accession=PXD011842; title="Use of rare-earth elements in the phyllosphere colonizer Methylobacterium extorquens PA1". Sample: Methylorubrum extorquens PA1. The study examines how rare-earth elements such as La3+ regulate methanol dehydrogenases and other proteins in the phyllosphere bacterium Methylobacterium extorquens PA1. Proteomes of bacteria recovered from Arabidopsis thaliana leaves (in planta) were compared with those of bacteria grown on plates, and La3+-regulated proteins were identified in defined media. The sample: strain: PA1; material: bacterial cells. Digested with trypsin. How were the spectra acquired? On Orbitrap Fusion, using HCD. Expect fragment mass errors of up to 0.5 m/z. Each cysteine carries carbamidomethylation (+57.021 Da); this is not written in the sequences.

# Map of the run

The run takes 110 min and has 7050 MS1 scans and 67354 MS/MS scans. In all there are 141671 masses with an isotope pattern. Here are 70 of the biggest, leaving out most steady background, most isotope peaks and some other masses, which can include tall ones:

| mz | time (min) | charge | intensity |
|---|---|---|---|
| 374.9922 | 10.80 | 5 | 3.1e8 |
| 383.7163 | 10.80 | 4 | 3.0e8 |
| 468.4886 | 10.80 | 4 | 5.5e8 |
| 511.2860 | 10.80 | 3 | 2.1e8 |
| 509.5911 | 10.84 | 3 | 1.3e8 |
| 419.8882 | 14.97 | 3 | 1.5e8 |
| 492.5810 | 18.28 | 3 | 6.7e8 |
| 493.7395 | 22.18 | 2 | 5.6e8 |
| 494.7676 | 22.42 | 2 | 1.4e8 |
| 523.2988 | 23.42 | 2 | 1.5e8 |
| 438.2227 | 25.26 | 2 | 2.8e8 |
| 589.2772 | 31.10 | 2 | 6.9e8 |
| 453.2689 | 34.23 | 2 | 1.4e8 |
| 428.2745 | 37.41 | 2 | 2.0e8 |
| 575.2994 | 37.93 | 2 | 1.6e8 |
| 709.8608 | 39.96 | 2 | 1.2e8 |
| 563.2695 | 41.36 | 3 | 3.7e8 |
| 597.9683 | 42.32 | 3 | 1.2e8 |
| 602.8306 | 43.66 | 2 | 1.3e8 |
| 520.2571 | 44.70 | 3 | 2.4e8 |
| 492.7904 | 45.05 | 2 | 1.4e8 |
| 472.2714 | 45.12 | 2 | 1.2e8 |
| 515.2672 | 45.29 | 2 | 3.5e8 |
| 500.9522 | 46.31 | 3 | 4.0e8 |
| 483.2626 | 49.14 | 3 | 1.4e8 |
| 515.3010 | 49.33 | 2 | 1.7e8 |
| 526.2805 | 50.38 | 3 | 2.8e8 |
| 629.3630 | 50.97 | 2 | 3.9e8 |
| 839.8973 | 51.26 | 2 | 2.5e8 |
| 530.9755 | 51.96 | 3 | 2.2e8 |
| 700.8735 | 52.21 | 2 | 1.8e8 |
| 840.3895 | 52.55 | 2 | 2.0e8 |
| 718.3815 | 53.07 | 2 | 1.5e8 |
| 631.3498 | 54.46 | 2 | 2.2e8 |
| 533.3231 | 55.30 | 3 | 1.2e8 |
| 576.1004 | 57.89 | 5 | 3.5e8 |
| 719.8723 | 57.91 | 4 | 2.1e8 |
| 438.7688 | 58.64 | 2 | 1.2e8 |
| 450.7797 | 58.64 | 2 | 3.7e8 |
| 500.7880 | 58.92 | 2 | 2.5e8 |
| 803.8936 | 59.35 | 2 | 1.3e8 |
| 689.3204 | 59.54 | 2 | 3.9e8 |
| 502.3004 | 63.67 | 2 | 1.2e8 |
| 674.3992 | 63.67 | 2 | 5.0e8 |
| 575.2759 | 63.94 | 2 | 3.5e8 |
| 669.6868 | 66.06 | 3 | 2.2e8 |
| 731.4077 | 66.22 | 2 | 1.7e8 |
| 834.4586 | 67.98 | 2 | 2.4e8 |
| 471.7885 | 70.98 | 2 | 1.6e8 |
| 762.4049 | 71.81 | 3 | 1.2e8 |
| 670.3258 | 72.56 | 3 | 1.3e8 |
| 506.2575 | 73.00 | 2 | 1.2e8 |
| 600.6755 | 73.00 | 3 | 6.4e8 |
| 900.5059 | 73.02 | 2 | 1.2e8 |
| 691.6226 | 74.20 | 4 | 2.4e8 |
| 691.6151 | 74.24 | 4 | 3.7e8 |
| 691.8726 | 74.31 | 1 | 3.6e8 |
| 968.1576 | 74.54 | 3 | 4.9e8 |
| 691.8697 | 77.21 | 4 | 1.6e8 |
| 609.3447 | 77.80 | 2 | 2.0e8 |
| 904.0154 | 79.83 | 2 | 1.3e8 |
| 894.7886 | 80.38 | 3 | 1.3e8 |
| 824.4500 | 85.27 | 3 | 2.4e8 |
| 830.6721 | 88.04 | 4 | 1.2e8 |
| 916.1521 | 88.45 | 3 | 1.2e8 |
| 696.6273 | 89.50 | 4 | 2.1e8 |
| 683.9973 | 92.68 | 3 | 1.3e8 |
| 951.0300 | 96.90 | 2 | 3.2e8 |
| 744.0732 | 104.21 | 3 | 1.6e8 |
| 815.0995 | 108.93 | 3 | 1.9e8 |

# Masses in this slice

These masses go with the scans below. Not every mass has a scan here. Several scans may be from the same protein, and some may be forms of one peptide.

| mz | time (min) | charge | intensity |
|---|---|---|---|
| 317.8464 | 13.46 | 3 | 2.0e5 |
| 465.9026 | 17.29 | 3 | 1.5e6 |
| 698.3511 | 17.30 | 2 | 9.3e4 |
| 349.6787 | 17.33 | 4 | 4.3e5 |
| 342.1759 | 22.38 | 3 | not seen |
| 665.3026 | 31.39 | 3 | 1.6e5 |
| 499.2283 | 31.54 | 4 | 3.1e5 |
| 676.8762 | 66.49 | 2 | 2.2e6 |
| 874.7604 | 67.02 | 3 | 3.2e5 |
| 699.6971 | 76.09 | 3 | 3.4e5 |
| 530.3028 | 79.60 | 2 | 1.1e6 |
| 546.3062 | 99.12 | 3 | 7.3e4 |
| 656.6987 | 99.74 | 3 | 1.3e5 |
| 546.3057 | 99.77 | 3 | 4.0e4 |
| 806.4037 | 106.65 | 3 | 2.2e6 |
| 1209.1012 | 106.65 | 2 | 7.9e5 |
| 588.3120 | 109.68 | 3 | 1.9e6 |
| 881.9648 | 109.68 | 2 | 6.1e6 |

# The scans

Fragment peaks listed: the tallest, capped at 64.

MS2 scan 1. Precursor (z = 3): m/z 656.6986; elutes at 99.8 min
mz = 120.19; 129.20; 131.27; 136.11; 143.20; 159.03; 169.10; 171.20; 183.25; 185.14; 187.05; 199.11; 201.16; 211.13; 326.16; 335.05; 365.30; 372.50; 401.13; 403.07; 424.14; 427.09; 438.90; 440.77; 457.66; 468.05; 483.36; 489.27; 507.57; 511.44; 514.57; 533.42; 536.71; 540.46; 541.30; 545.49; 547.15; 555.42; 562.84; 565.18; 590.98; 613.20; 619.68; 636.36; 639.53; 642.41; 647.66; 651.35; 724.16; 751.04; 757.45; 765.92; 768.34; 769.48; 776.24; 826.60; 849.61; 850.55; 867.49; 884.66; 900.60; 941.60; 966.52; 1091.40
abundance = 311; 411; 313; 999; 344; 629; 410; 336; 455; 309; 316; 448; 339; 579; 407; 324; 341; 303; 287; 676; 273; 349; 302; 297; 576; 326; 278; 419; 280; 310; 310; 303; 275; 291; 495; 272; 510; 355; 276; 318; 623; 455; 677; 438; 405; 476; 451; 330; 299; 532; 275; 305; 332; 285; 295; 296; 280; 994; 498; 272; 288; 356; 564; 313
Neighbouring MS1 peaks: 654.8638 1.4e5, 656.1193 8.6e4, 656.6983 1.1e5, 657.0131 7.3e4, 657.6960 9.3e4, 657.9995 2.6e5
Explained peaks:
541.30: y5
642.41: y6
826.60: y8
941.60: y9
613.20: y12(2+)
211.13: b2
457.66: b9(2+)
514.57: b10(2+)
562.84: b11-H2O(2+)
183.25: a2
120.19: imm. F
Putative peptide: IPLDFSALGLDALTLSGHK
Posterior probability: 0.90

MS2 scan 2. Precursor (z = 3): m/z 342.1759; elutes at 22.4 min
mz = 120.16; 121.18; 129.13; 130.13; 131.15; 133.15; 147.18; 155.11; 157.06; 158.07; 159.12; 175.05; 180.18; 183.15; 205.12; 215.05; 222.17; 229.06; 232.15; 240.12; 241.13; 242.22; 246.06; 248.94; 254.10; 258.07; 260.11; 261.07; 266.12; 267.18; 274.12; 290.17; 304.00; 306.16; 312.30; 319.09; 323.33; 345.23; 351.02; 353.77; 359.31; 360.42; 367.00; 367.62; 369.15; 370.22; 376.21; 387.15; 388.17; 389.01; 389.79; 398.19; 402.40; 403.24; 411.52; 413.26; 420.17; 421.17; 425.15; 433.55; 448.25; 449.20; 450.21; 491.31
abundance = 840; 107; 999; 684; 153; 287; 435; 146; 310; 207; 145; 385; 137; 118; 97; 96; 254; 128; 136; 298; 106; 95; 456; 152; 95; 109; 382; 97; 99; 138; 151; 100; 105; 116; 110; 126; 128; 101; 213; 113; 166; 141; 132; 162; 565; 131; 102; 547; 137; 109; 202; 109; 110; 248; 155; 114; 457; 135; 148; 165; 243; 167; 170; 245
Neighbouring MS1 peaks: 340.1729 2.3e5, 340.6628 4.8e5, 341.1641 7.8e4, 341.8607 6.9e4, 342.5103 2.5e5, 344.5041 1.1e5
Explained peaks:
147.18: y1
260.11: y2
420.17: y3
491.31: y4
246.06: y4(2+)
448.25: y7(2+)
258.07: b2
129.13: y1-H2O
120.16: imm. F
421.17: y3 M+1
Putative peptide: EKFEACLK
Posterior probability: 0.99

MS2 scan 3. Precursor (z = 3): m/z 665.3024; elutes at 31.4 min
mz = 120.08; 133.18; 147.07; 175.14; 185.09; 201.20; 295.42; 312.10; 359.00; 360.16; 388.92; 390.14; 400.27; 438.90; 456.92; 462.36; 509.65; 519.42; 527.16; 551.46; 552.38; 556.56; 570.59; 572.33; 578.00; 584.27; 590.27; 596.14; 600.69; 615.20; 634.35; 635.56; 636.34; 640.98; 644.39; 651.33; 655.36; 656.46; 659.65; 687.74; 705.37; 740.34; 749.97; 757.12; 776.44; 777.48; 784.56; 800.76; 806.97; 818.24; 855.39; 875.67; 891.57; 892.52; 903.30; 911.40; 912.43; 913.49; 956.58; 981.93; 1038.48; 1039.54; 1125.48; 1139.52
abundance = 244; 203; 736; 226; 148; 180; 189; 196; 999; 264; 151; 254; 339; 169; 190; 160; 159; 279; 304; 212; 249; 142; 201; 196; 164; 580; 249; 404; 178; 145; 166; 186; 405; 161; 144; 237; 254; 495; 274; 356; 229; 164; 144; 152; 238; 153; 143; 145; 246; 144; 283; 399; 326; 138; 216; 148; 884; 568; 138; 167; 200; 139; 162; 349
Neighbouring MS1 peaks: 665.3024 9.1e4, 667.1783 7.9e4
Explained peaks:
175.14: y1
390.14: y3
519.42: y4
590.27: y5
705.37: y6
776.44: y7
388.92: y7(2+)
891.57: y8
1038.48: y9
1139.52: y10
570.59: y10(2+)
656.46: y12(2+)
806.97: y15(2+)
875.67: y16(2+)
584.27: y16(3+)
855.39: b8
956.58: b9
552.38: b10(2+)
572.33: y5-H2O
636.34: b12-H2O(2+)
659.65: precursor-H2O(3+)
120.08: imm. F
777.48: y7 M+1
892.52: y8 M+1
1039.54: y9 M+1
Putative peptide: MIHDADTATFDADAESKR
Posterior probability: 0.99

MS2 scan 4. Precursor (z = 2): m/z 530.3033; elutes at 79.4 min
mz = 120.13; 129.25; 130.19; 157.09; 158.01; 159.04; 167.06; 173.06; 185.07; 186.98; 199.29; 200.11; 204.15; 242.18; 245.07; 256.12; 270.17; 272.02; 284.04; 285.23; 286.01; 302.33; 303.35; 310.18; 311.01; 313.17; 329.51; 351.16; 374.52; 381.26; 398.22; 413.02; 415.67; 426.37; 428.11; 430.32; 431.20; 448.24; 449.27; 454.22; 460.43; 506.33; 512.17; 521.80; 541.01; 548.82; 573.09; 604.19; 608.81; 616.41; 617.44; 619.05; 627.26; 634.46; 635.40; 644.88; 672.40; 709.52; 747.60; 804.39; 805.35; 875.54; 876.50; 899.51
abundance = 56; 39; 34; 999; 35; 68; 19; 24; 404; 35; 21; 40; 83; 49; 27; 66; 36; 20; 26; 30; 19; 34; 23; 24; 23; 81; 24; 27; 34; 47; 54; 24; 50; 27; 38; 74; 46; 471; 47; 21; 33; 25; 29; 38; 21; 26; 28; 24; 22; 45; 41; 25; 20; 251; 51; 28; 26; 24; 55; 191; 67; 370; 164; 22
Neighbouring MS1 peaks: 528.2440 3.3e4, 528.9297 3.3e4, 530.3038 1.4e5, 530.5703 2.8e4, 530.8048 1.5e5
Explained peaks:
204.15: y2
351.16: y3
448.24: y4
634.46: y5
804.39: y7
875.54: y8
185.07: b2
256.12: b3
313.17: b4
426.37: b5
709.52: b7
167.06: b2-H2O
157.09: a2
285.23: a4
398.22: a5
120.13: imm. F
159.04: imm. W
449.27: y4 M+1
635.40: y5 M+1
805.35: y7 M+1
876.50: y8 M+1
Putative peptide: AIAGIWPFGK
Posterior probability: 0.99

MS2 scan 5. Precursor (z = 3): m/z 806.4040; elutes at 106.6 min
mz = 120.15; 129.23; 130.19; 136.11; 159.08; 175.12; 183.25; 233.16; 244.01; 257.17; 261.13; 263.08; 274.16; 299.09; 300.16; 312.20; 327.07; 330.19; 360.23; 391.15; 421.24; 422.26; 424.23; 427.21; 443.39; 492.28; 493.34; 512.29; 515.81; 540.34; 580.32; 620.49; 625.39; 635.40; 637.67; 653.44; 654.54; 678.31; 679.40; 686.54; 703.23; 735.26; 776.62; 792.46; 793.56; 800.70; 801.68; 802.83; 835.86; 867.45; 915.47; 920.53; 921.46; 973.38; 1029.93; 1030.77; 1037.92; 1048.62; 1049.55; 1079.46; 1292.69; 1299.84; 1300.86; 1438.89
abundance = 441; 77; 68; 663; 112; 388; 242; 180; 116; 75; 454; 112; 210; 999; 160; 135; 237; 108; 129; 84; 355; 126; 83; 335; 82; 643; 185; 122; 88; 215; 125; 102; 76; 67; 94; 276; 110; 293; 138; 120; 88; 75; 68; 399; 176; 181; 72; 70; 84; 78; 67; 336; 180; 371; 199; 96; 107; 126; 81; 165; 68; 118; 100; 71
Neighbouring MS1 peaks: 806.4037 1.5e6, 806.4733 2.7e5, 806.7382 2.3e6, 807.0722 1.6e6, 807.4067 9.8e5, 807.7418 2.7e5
Explained peaks:
175.12: y1
274.16: y2
421.24: y3
492.28: y4
678.31: y5
792.46: y6
920.53: y7
1048.62: y8
776.62: y12(2+)
327.07: b2
424.23: b3
257.17: y2-NH3
735.26: b6-H2O
299.09: a2
800.70: precursor-H2O(3+)
120.15: imm. F
136.11: imm. Y
159.08: imm. W
422.26: y3 M+1
493.34: y4 M+1
679.40: y5 M+1
793.56: y6 M+1
921.46: y7 M+1
1049.55: y8 M+1
Putative peptide: YYPITDLLFDQQQNWAFVR
Posterior probability: 0.99

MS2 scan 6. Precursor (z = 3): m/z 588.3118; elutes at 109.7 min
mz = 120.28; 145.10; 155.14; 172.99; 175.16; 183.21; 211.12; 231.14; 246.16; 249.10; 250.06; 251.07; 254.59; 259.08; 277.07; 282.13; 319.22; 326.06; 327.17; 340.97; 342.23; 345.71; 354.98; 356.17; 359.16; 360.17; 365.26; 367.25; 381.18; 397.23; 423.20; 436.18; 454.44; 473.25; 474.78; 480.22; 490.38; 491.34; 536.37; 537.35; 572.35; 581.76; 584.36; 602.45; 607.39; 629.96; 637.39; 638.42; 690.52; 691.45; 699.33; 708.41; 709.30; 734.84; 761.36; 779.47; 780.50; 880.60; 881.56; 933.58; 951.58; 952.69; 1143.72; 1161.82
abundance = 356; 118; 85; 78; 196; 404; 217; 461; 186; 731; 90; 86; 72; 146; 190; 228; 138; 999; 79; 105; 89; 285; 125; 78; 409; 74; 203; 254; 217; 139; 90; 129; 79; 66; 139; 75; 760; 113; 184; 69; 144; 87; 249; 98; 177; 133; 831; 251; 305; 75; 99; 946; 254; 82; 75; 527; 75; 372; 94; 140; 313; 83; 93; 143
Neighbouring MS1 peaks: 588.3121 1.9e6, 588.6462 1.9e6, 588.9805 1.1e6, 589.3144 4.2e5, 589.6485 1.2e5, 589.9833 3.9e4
Explained peaks:
175.16: y1
246.16: y2
359.16: y3
490.38: y4
637.39: y5
319.22: y5(2+)
708.41: y6
354.98: y6(2+)
779.47: y7
880.60: y8
951.58: y9
1161.82: y11
277.07: b2
602.45: b5
699.33: b6
342.23: y3-NH3
473.25: y4-NH3
761.36: y7-H2O
933.58: y9-H2O
1143.72: y11-H2O
572.35: y11-H2O(2+)
629.96: y12-H2O(2+)
259.08: b2-H2O
584.36: b5-H2O
249.10: a2
120.28: imm. F
360.17: y3 M+1
491.34: y4 M+1
638.42: y5 M+1
709.30: y6 M+1
780.50: y7 M+1
881.56: y8 M+1
952.69: y9 M+1
Putative peptide: EFPLDPLATAAFMLAR
Posterior probability: 0.99

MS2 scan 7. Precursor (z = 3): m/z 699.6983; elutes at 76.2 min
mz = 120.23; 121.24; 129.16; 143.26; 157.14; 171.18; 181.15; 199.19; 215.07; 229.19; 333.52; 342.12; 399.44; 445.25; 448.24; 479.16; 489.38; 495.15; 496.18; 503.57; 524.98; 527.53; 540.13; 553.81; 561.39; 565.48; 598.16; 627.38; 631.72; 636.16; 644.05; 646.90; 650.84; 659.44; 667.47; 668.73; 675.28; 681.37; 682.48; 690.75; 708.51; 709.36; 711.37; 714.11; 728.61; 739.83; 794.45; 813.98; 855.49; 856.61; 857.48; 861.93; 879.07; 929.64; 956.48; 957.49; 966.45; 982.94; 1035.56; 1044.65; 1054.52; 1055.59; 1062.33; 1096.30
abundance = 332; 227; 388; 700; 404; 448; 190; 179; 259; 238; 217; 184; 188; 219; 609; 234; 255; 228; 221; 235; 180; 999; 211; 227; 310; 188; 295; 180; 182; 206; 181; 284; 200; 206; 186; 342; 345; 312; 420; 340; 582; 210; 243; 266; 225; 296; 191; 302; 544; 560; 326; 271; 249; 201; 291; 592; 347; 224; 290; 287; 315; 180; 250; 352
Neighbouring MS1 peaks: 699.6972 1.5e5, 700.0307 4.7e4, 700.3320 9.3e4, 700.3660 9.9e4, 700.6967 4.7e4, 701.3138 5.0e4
Explained peaks:
448.24: y4
561.39: y5
708.51: y6
855.49: y7
956.48: y8
527.53: y9(2+)
171.18: b2
1044.65: b10
129.16: y1-H2O
1035.56: y9-H2O
143.26: a2
120.23: imm. F
709.36: y6 M+1
Putative peptide: GLDTLKVESTPTFFIN[Deamidated]GEK
Posterior probability: 0.98

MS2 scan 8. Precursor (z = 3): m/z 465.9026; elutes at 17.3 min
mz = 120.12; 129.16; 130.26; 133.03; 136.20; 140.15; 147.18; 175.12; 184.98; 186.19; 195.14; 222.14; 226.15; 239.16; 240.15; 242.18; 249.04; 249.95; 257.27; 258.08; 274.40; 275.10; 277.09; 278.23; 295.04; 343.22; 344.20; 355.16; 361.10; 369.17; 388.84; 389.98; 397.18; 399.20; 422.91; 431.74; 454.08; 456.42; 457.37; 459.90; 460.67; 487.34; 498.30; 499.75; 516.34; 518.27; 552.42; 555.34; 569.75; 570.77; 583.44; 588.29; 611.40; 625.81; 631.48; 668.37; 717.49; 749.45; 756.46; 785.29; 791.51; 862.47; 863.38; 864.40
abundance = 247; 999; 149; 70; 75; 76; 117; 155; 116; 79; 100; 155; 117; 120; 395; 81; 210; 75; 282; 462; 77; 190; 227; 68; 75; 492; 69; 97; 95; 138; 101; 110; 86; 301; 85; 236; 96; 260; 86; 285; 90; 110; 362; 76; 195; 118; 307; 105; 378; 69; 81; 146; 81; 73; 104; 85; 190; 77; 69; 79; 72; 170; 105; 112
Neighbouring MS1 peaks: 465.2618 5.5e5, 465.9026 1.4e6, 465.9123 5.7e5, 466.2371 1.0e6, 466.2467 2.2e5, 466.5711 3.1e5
Compared with scan 2, this peptide measures about 371.18 Da heavier. Recurring here: that scan's b2 and y1. Shifted by that mass, divided by the ion's charge: that scan's y2 to 631.48 (y5 here), y3 to 791.51 (y6 here), y4 to 862.47 (y7 here), y4(2+) to 431.74 (y7(2+) here).
Explained peaks:
147.18: y1
275.10: y2
389.98: y3
518.27: y4
631.48: y5
791.51: y6
862.47: y7
431.74: y7(2+)
569.75: y9(2+)
258.08: b2
240.15: b2-H2O
552.42: b9-H2O(2+)
422.91: y7-H2O(2+) or y10(3+)
459.90: precursor-H2O(3+)
120.12: imm. F
863.38: y7 M+1
Putative peptide: EKFEACLKDQK
Posterior probability: 0.98

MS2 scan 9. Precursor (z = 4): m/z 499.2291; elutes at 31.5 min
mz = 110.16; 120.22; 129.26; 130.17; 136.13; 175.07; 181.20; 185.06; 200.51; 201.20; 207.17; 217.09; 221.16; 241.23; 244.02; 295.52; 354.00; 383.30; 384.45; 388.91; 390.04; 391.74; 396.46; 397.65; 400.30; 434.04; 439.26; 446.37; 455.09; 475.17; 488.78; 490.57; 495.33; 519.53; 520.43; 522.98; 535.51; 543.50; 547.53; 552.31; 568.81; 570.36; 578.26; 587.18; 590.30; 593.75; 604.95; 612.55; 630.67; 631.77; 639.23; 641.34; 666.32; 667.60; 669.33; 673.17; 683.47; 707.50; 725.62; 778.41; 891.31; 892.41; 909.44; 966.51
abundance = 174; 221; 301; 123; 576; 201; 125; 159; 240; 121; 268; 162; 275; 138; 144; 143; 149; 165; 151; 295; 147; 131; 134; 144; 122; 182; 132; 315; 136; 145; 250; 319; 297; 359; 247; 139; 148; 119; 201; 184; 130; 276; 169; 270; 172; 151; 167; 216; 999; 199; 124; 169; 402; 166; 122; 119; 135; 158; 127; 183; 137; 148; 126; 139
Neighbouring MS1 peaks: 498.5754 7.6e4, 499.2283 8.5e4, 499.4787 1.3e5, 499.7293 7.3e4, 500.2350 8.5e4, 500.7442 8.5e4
Same neutral mass as scan 3, at another charge and at about the same time. Shared peaks include scan 3's b10(2+), y1, y5, y7(2+), y8 and y10(2+).
Explained peaks:
175.07: y1
590.30: y5
388.91: y7(2+)
891.31: y8
446.37: y8(2+)
570.36: y10(2+)
683.47: b6
552.31: b10(2+)
217.09: a2
519.53: y4 or y9(2+)
110.16: imm. H
120.22: imm. F
Putative peptide: MIHDADTATFDADAESKR
Posterior probability: 0.90

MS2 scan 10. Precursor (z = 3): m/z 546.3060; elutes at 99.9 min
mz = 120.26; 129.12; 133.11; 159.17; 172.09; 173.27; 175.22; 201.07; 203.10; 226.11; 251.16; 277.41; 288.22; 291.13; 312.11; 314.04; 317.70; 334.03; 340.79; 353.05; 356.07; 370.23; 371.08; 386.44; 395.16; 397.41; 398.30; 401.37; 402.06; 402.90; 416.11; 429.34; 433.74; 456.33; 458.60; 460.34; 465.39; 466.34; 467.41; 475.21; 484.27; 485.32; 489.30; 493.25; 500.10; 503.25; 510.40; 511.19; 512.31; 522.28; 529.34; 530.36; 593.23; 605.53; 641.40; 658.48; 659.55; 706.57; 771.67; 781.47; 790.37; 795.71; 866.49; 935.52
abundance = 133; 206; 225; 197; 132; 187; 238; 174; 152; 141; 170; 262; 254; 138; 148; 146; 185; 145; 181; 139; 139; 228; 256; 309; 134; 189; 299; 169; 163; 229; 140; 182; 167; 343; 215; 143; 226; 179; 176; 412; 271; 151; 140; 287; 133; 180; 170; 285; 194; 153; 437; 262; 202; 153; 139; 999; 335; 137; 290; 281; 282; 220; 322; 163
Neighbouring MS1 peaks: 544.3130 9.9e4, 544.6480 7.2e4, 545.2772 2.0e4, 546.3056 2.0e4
Explained peaks:
175.22: y1
288.22: y2
401.37: y3
529.34: y4
658.48: y5
771.67: y6
386.44: y6(2+)
172.09: b1
397.41: b3
484.27: b4
340.79: b6(2+)
398.30: b7(2+)
866.49: b8
433.74: b8(2+)
641.40: y5-NH3
251.16: b2-H2O
456.33: a4
659.55: y5 M+1
Putative peptide: [Carbamyl]-KPQSPVDALEQLLR
Posterior probability: 0.80

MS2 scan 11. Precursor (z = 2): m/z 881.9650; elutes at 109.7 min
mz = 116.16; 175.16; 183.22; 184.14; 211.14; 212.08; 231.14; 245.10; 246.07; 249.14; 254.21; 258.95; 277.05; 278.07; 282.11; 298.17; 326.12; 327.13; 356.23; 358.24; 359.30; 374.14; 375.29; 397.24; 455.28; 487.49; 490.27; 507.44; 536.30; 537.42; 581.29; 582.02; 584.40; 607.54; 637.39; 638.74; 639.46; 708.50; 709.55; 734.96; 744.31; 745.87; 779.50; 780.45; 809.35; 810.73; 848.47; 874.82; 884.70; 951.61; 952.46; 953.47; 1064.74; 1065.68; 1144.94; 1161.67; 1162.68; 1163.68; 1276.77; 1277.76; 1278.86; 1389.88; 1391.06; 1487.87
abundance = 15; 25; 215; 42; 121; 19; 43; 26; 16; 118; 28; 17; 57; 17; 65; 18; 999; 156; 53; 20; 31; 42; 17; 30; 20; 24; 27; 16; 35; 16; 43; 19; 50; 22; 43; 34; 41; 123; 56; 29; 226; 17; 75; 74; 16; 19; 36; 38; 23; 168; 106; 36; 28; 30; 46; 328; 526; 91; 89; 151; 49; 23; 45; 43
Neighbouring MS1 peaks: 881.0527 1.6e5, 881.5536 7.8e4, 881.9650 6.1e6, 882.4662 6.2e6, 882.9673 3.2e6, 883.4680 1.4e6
Same neutral mass as scan 6, at another charge and at about the same time. The peaks in common include that scan's y1, y3, y4, y5, y6, y7, y9 and y11.
Explained peaks:
175.16: y1
359.30: y3
490.27: y4
637.39: y5
708.50: y6
779.50: y7
951.61: y9
1064.74: y10
1161.67: y11
1276.77: y12
1389.88: y13
744.31: y14(2+)
277.05: b2
374.14: b3
487.49: b4
734.96: y14-H2O(2+)
356.23: b3-H2O
584.40: b5-H2O
249.14: a2
709.55: y6 M+1
952.46: y9 M+1
Putative peptide: EFPLDPLATAAFMLAR
Posterior probability: 0.99

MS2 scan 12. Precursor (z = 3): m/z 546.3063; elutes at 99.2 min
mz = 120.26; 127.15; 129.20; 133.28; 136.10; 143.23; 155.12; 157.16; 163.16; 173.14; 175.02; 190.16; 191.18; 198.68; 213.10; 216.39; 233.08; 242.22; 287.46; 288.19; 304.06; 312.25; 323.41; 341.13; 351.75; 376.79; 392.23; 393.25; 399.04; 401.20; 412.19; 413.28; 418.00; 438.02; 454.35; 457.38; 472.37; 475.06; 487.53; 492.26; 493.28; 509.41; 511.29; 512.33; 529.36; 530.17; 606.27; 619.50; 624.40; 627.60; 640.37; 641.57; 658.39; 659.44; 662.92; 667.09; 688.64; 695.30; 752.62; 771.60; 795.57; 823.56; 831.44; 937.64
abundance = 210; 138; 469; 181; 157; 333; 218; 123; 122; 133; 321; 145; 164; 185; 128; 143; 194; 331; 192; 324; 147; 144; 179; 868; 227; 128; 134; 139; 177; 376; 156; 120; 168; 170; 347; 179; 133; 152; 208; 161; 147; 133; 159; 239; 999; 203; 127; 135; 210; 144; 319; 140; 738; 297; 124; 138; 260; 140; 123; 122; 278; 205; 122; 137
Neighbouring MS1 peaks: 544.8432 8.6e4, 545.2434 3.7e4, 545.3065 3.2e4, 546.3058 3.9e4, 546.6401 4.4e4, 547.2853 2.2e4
Explained peaks: none
Putative peptide: not identified

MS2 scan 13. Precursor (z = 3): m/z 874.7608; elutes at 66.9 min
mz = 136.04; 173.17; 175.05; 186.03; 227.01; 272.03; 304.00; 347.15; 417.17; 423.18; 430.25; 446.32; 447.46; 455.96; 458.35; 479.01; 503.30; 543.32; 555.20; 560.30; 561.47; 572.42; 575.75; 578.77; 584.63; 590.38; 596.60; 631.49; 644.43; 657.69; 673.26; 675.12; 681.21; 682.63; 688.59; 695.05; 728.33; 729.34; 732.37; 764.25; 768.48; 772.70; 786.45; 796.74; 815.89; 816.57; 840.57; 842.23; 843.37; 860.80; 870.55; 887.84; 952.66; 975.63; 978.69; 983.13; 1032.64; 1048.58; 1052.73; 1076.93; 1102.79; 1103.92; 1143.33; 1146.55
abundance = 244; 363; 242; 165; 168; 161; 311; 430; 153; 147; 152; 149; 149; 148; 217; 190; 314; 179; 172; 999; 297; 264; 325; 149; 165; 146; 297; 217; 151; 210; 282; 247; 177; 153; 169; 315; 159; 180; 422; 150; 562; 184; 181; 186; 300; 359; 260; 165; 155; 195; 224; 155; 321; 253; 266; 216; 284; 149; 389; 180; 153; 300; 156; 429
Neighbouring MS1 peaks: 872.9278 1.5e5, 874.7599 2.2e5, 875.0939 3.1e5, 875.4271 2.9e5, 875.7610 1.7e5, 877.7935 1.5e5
Explained peaks:
347.15: y3
446.32: y4
503.30: y5
560.30: y6
631.49: y7
732.37: y8
975.63: y10
1032.64: y11
1146.55: y12
304.00: b3
816.57: b8
543.32: y6-NH3
175.05: y1 or a2
136.04: imm. Y
561.47: y6 M+1
Putative peptide: AMTQAEALAGAGYGLANGNETAGGVTAR
Posterior probability: 0.90

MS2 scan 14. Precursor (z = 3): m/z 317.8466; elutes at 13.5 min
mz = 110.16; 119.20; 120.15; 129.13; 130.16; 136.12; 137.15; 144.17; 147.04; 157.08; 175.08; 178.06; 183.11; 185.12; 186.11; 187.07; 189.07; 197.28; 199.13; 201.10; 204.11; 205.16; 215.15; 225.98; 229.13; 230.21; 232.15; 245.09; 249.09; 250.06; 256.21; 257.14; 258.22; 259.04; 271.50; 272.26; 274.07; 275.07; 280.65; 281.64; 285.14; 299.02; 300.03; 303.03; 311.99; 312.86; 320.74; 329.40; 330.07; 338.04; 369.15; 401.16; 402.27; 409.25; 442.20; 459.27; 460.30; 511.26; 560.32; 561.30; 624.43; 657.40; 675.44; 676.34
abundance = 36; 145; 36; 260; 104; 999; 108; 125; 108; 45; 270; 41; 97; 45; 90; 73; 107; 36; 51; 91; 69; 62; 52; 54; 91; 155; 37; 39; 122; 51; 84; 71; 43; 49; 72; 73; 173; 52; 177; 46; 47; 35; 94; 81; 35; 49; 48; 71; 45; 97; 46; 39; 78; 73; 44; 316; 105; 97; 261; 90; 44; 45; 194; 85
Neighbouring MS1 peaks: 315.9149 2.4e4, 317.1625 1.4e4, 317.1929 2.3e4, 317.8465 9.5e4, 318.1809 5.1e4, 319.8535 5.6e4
Explained peaks:
175.08: y1
274.07: y2
402.27: y3
459.27: y4
230.21: y4(2+)
560.32: y5
280.65: y5(2+)
675.44: y6
338.04: y6(2+)
157.08: y1-H2O
249.09: a2
136.12: imm. Y
460.30: y4 M+1
561.30: y5 M+1
676.34: y6 M+1
Putative peptide: YIDTGKVR
Posterior probability: 0.99

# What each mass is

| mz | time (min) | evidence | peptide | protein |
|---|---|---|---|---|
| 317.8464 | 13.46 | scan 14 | YIDTGKVR | Thioredoxin domain-containing protein (A0A2N9APU6) |
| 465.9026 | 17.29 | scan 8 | EKFEACLKDQK | Thioredoxin domain-containing protein (A0A2N9APU6) |
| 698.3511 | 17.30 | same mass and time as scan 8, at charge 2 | EKFEACLKDQK | Thioredoxin domain-containing protein (A0A2N9APU6) |
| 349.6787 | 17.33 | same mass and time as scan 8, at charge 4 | EKFEACLKDQK | Thioredoxin domain-containing protein (A0A2N9APU6) |
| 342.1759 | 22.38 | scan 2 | EKFEACLK | Thioredoxin domain-containing protein (A0A2N9APU6) |
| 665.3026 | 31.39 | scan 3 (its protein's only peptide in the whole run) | MIHDADTATFDADAESKR | Uncharacterized protein (A0A1S1P0F2) (rests on one peptide) |
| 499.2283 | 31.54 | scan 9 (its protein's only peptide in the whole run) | MIHDADTATFDADAESKR | Uncharacterized protein (A0A1S1P0F2) (rests on one peptide) |
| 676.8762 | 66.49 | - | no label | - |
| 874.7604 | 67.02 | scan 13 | AMTQAEALAGAGYGLANGNETAGGVTAR | ABC transporter ATP-binding protein/permease (A0AAX3WI68) |
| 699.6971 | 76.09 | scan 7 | GLDTLKVESTPTFFIN[Deamidated]GEK | Thioredoxin domain-containing protein (A0A2N9APU6) |
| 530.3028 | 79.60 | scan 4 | AIAGIWPFGK | ABC transporter ATP-binding protein/permease (A0AAX3WI68) |
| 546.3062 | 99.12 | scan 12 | no label | - |
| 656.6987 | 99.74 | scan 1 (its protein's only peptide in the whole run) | IPLDFSALGLDALTLSGHK | Cysteine desulfurase (A0A2N9AL78) (rests on one peptide) |
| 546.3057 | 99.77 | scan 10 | [Carbamyl]-KPQSPVDALEQLLR (uncertain) | Thioredoxin domain-containing protein (A0A2N9APU6), if the peptide is right |
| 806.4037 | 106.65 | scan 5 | YYPITDLLFDQQQNWAFVR | Thioredoxin domain-containing protein (A0A2N9APU6) |
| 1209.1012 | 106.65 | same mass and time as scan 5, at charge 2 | YYPITDLLFDQQQNWAFVR | Thioredoxin domain-containing protein (A0A2N9APU6) |
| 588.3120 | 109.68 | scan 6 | EFPLDPLATAAFMLAR | Thioredoxin domain-containing protein (A0A2N9APU6) |
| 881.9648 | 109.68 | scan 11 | EFPLDPLATAAFMLAR | Thioredoxin domain-containing protein (A0A2N9APU6) |

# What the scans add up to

- Scans 2, 5, 6, 7, 8, 11 and 14: 6 peptides of Thioredoxin domain-containing protein (TK0001_2558, A0A2N9APU6, Methylorubrum extorquens). These scans cover residues 84-91, 96-111, 118-136, 157-167 and 179-197 of its 217 residues. Scan 10 may belong here too.
- Scans 4 and 13: 2 peptides of ABC transporter ATP-binding protein/permease (KEC54_25770, A0AAX3WI68, Methylorubrum extorquens). These scans cover residues 467-494 and 536-545 of its 704 residues.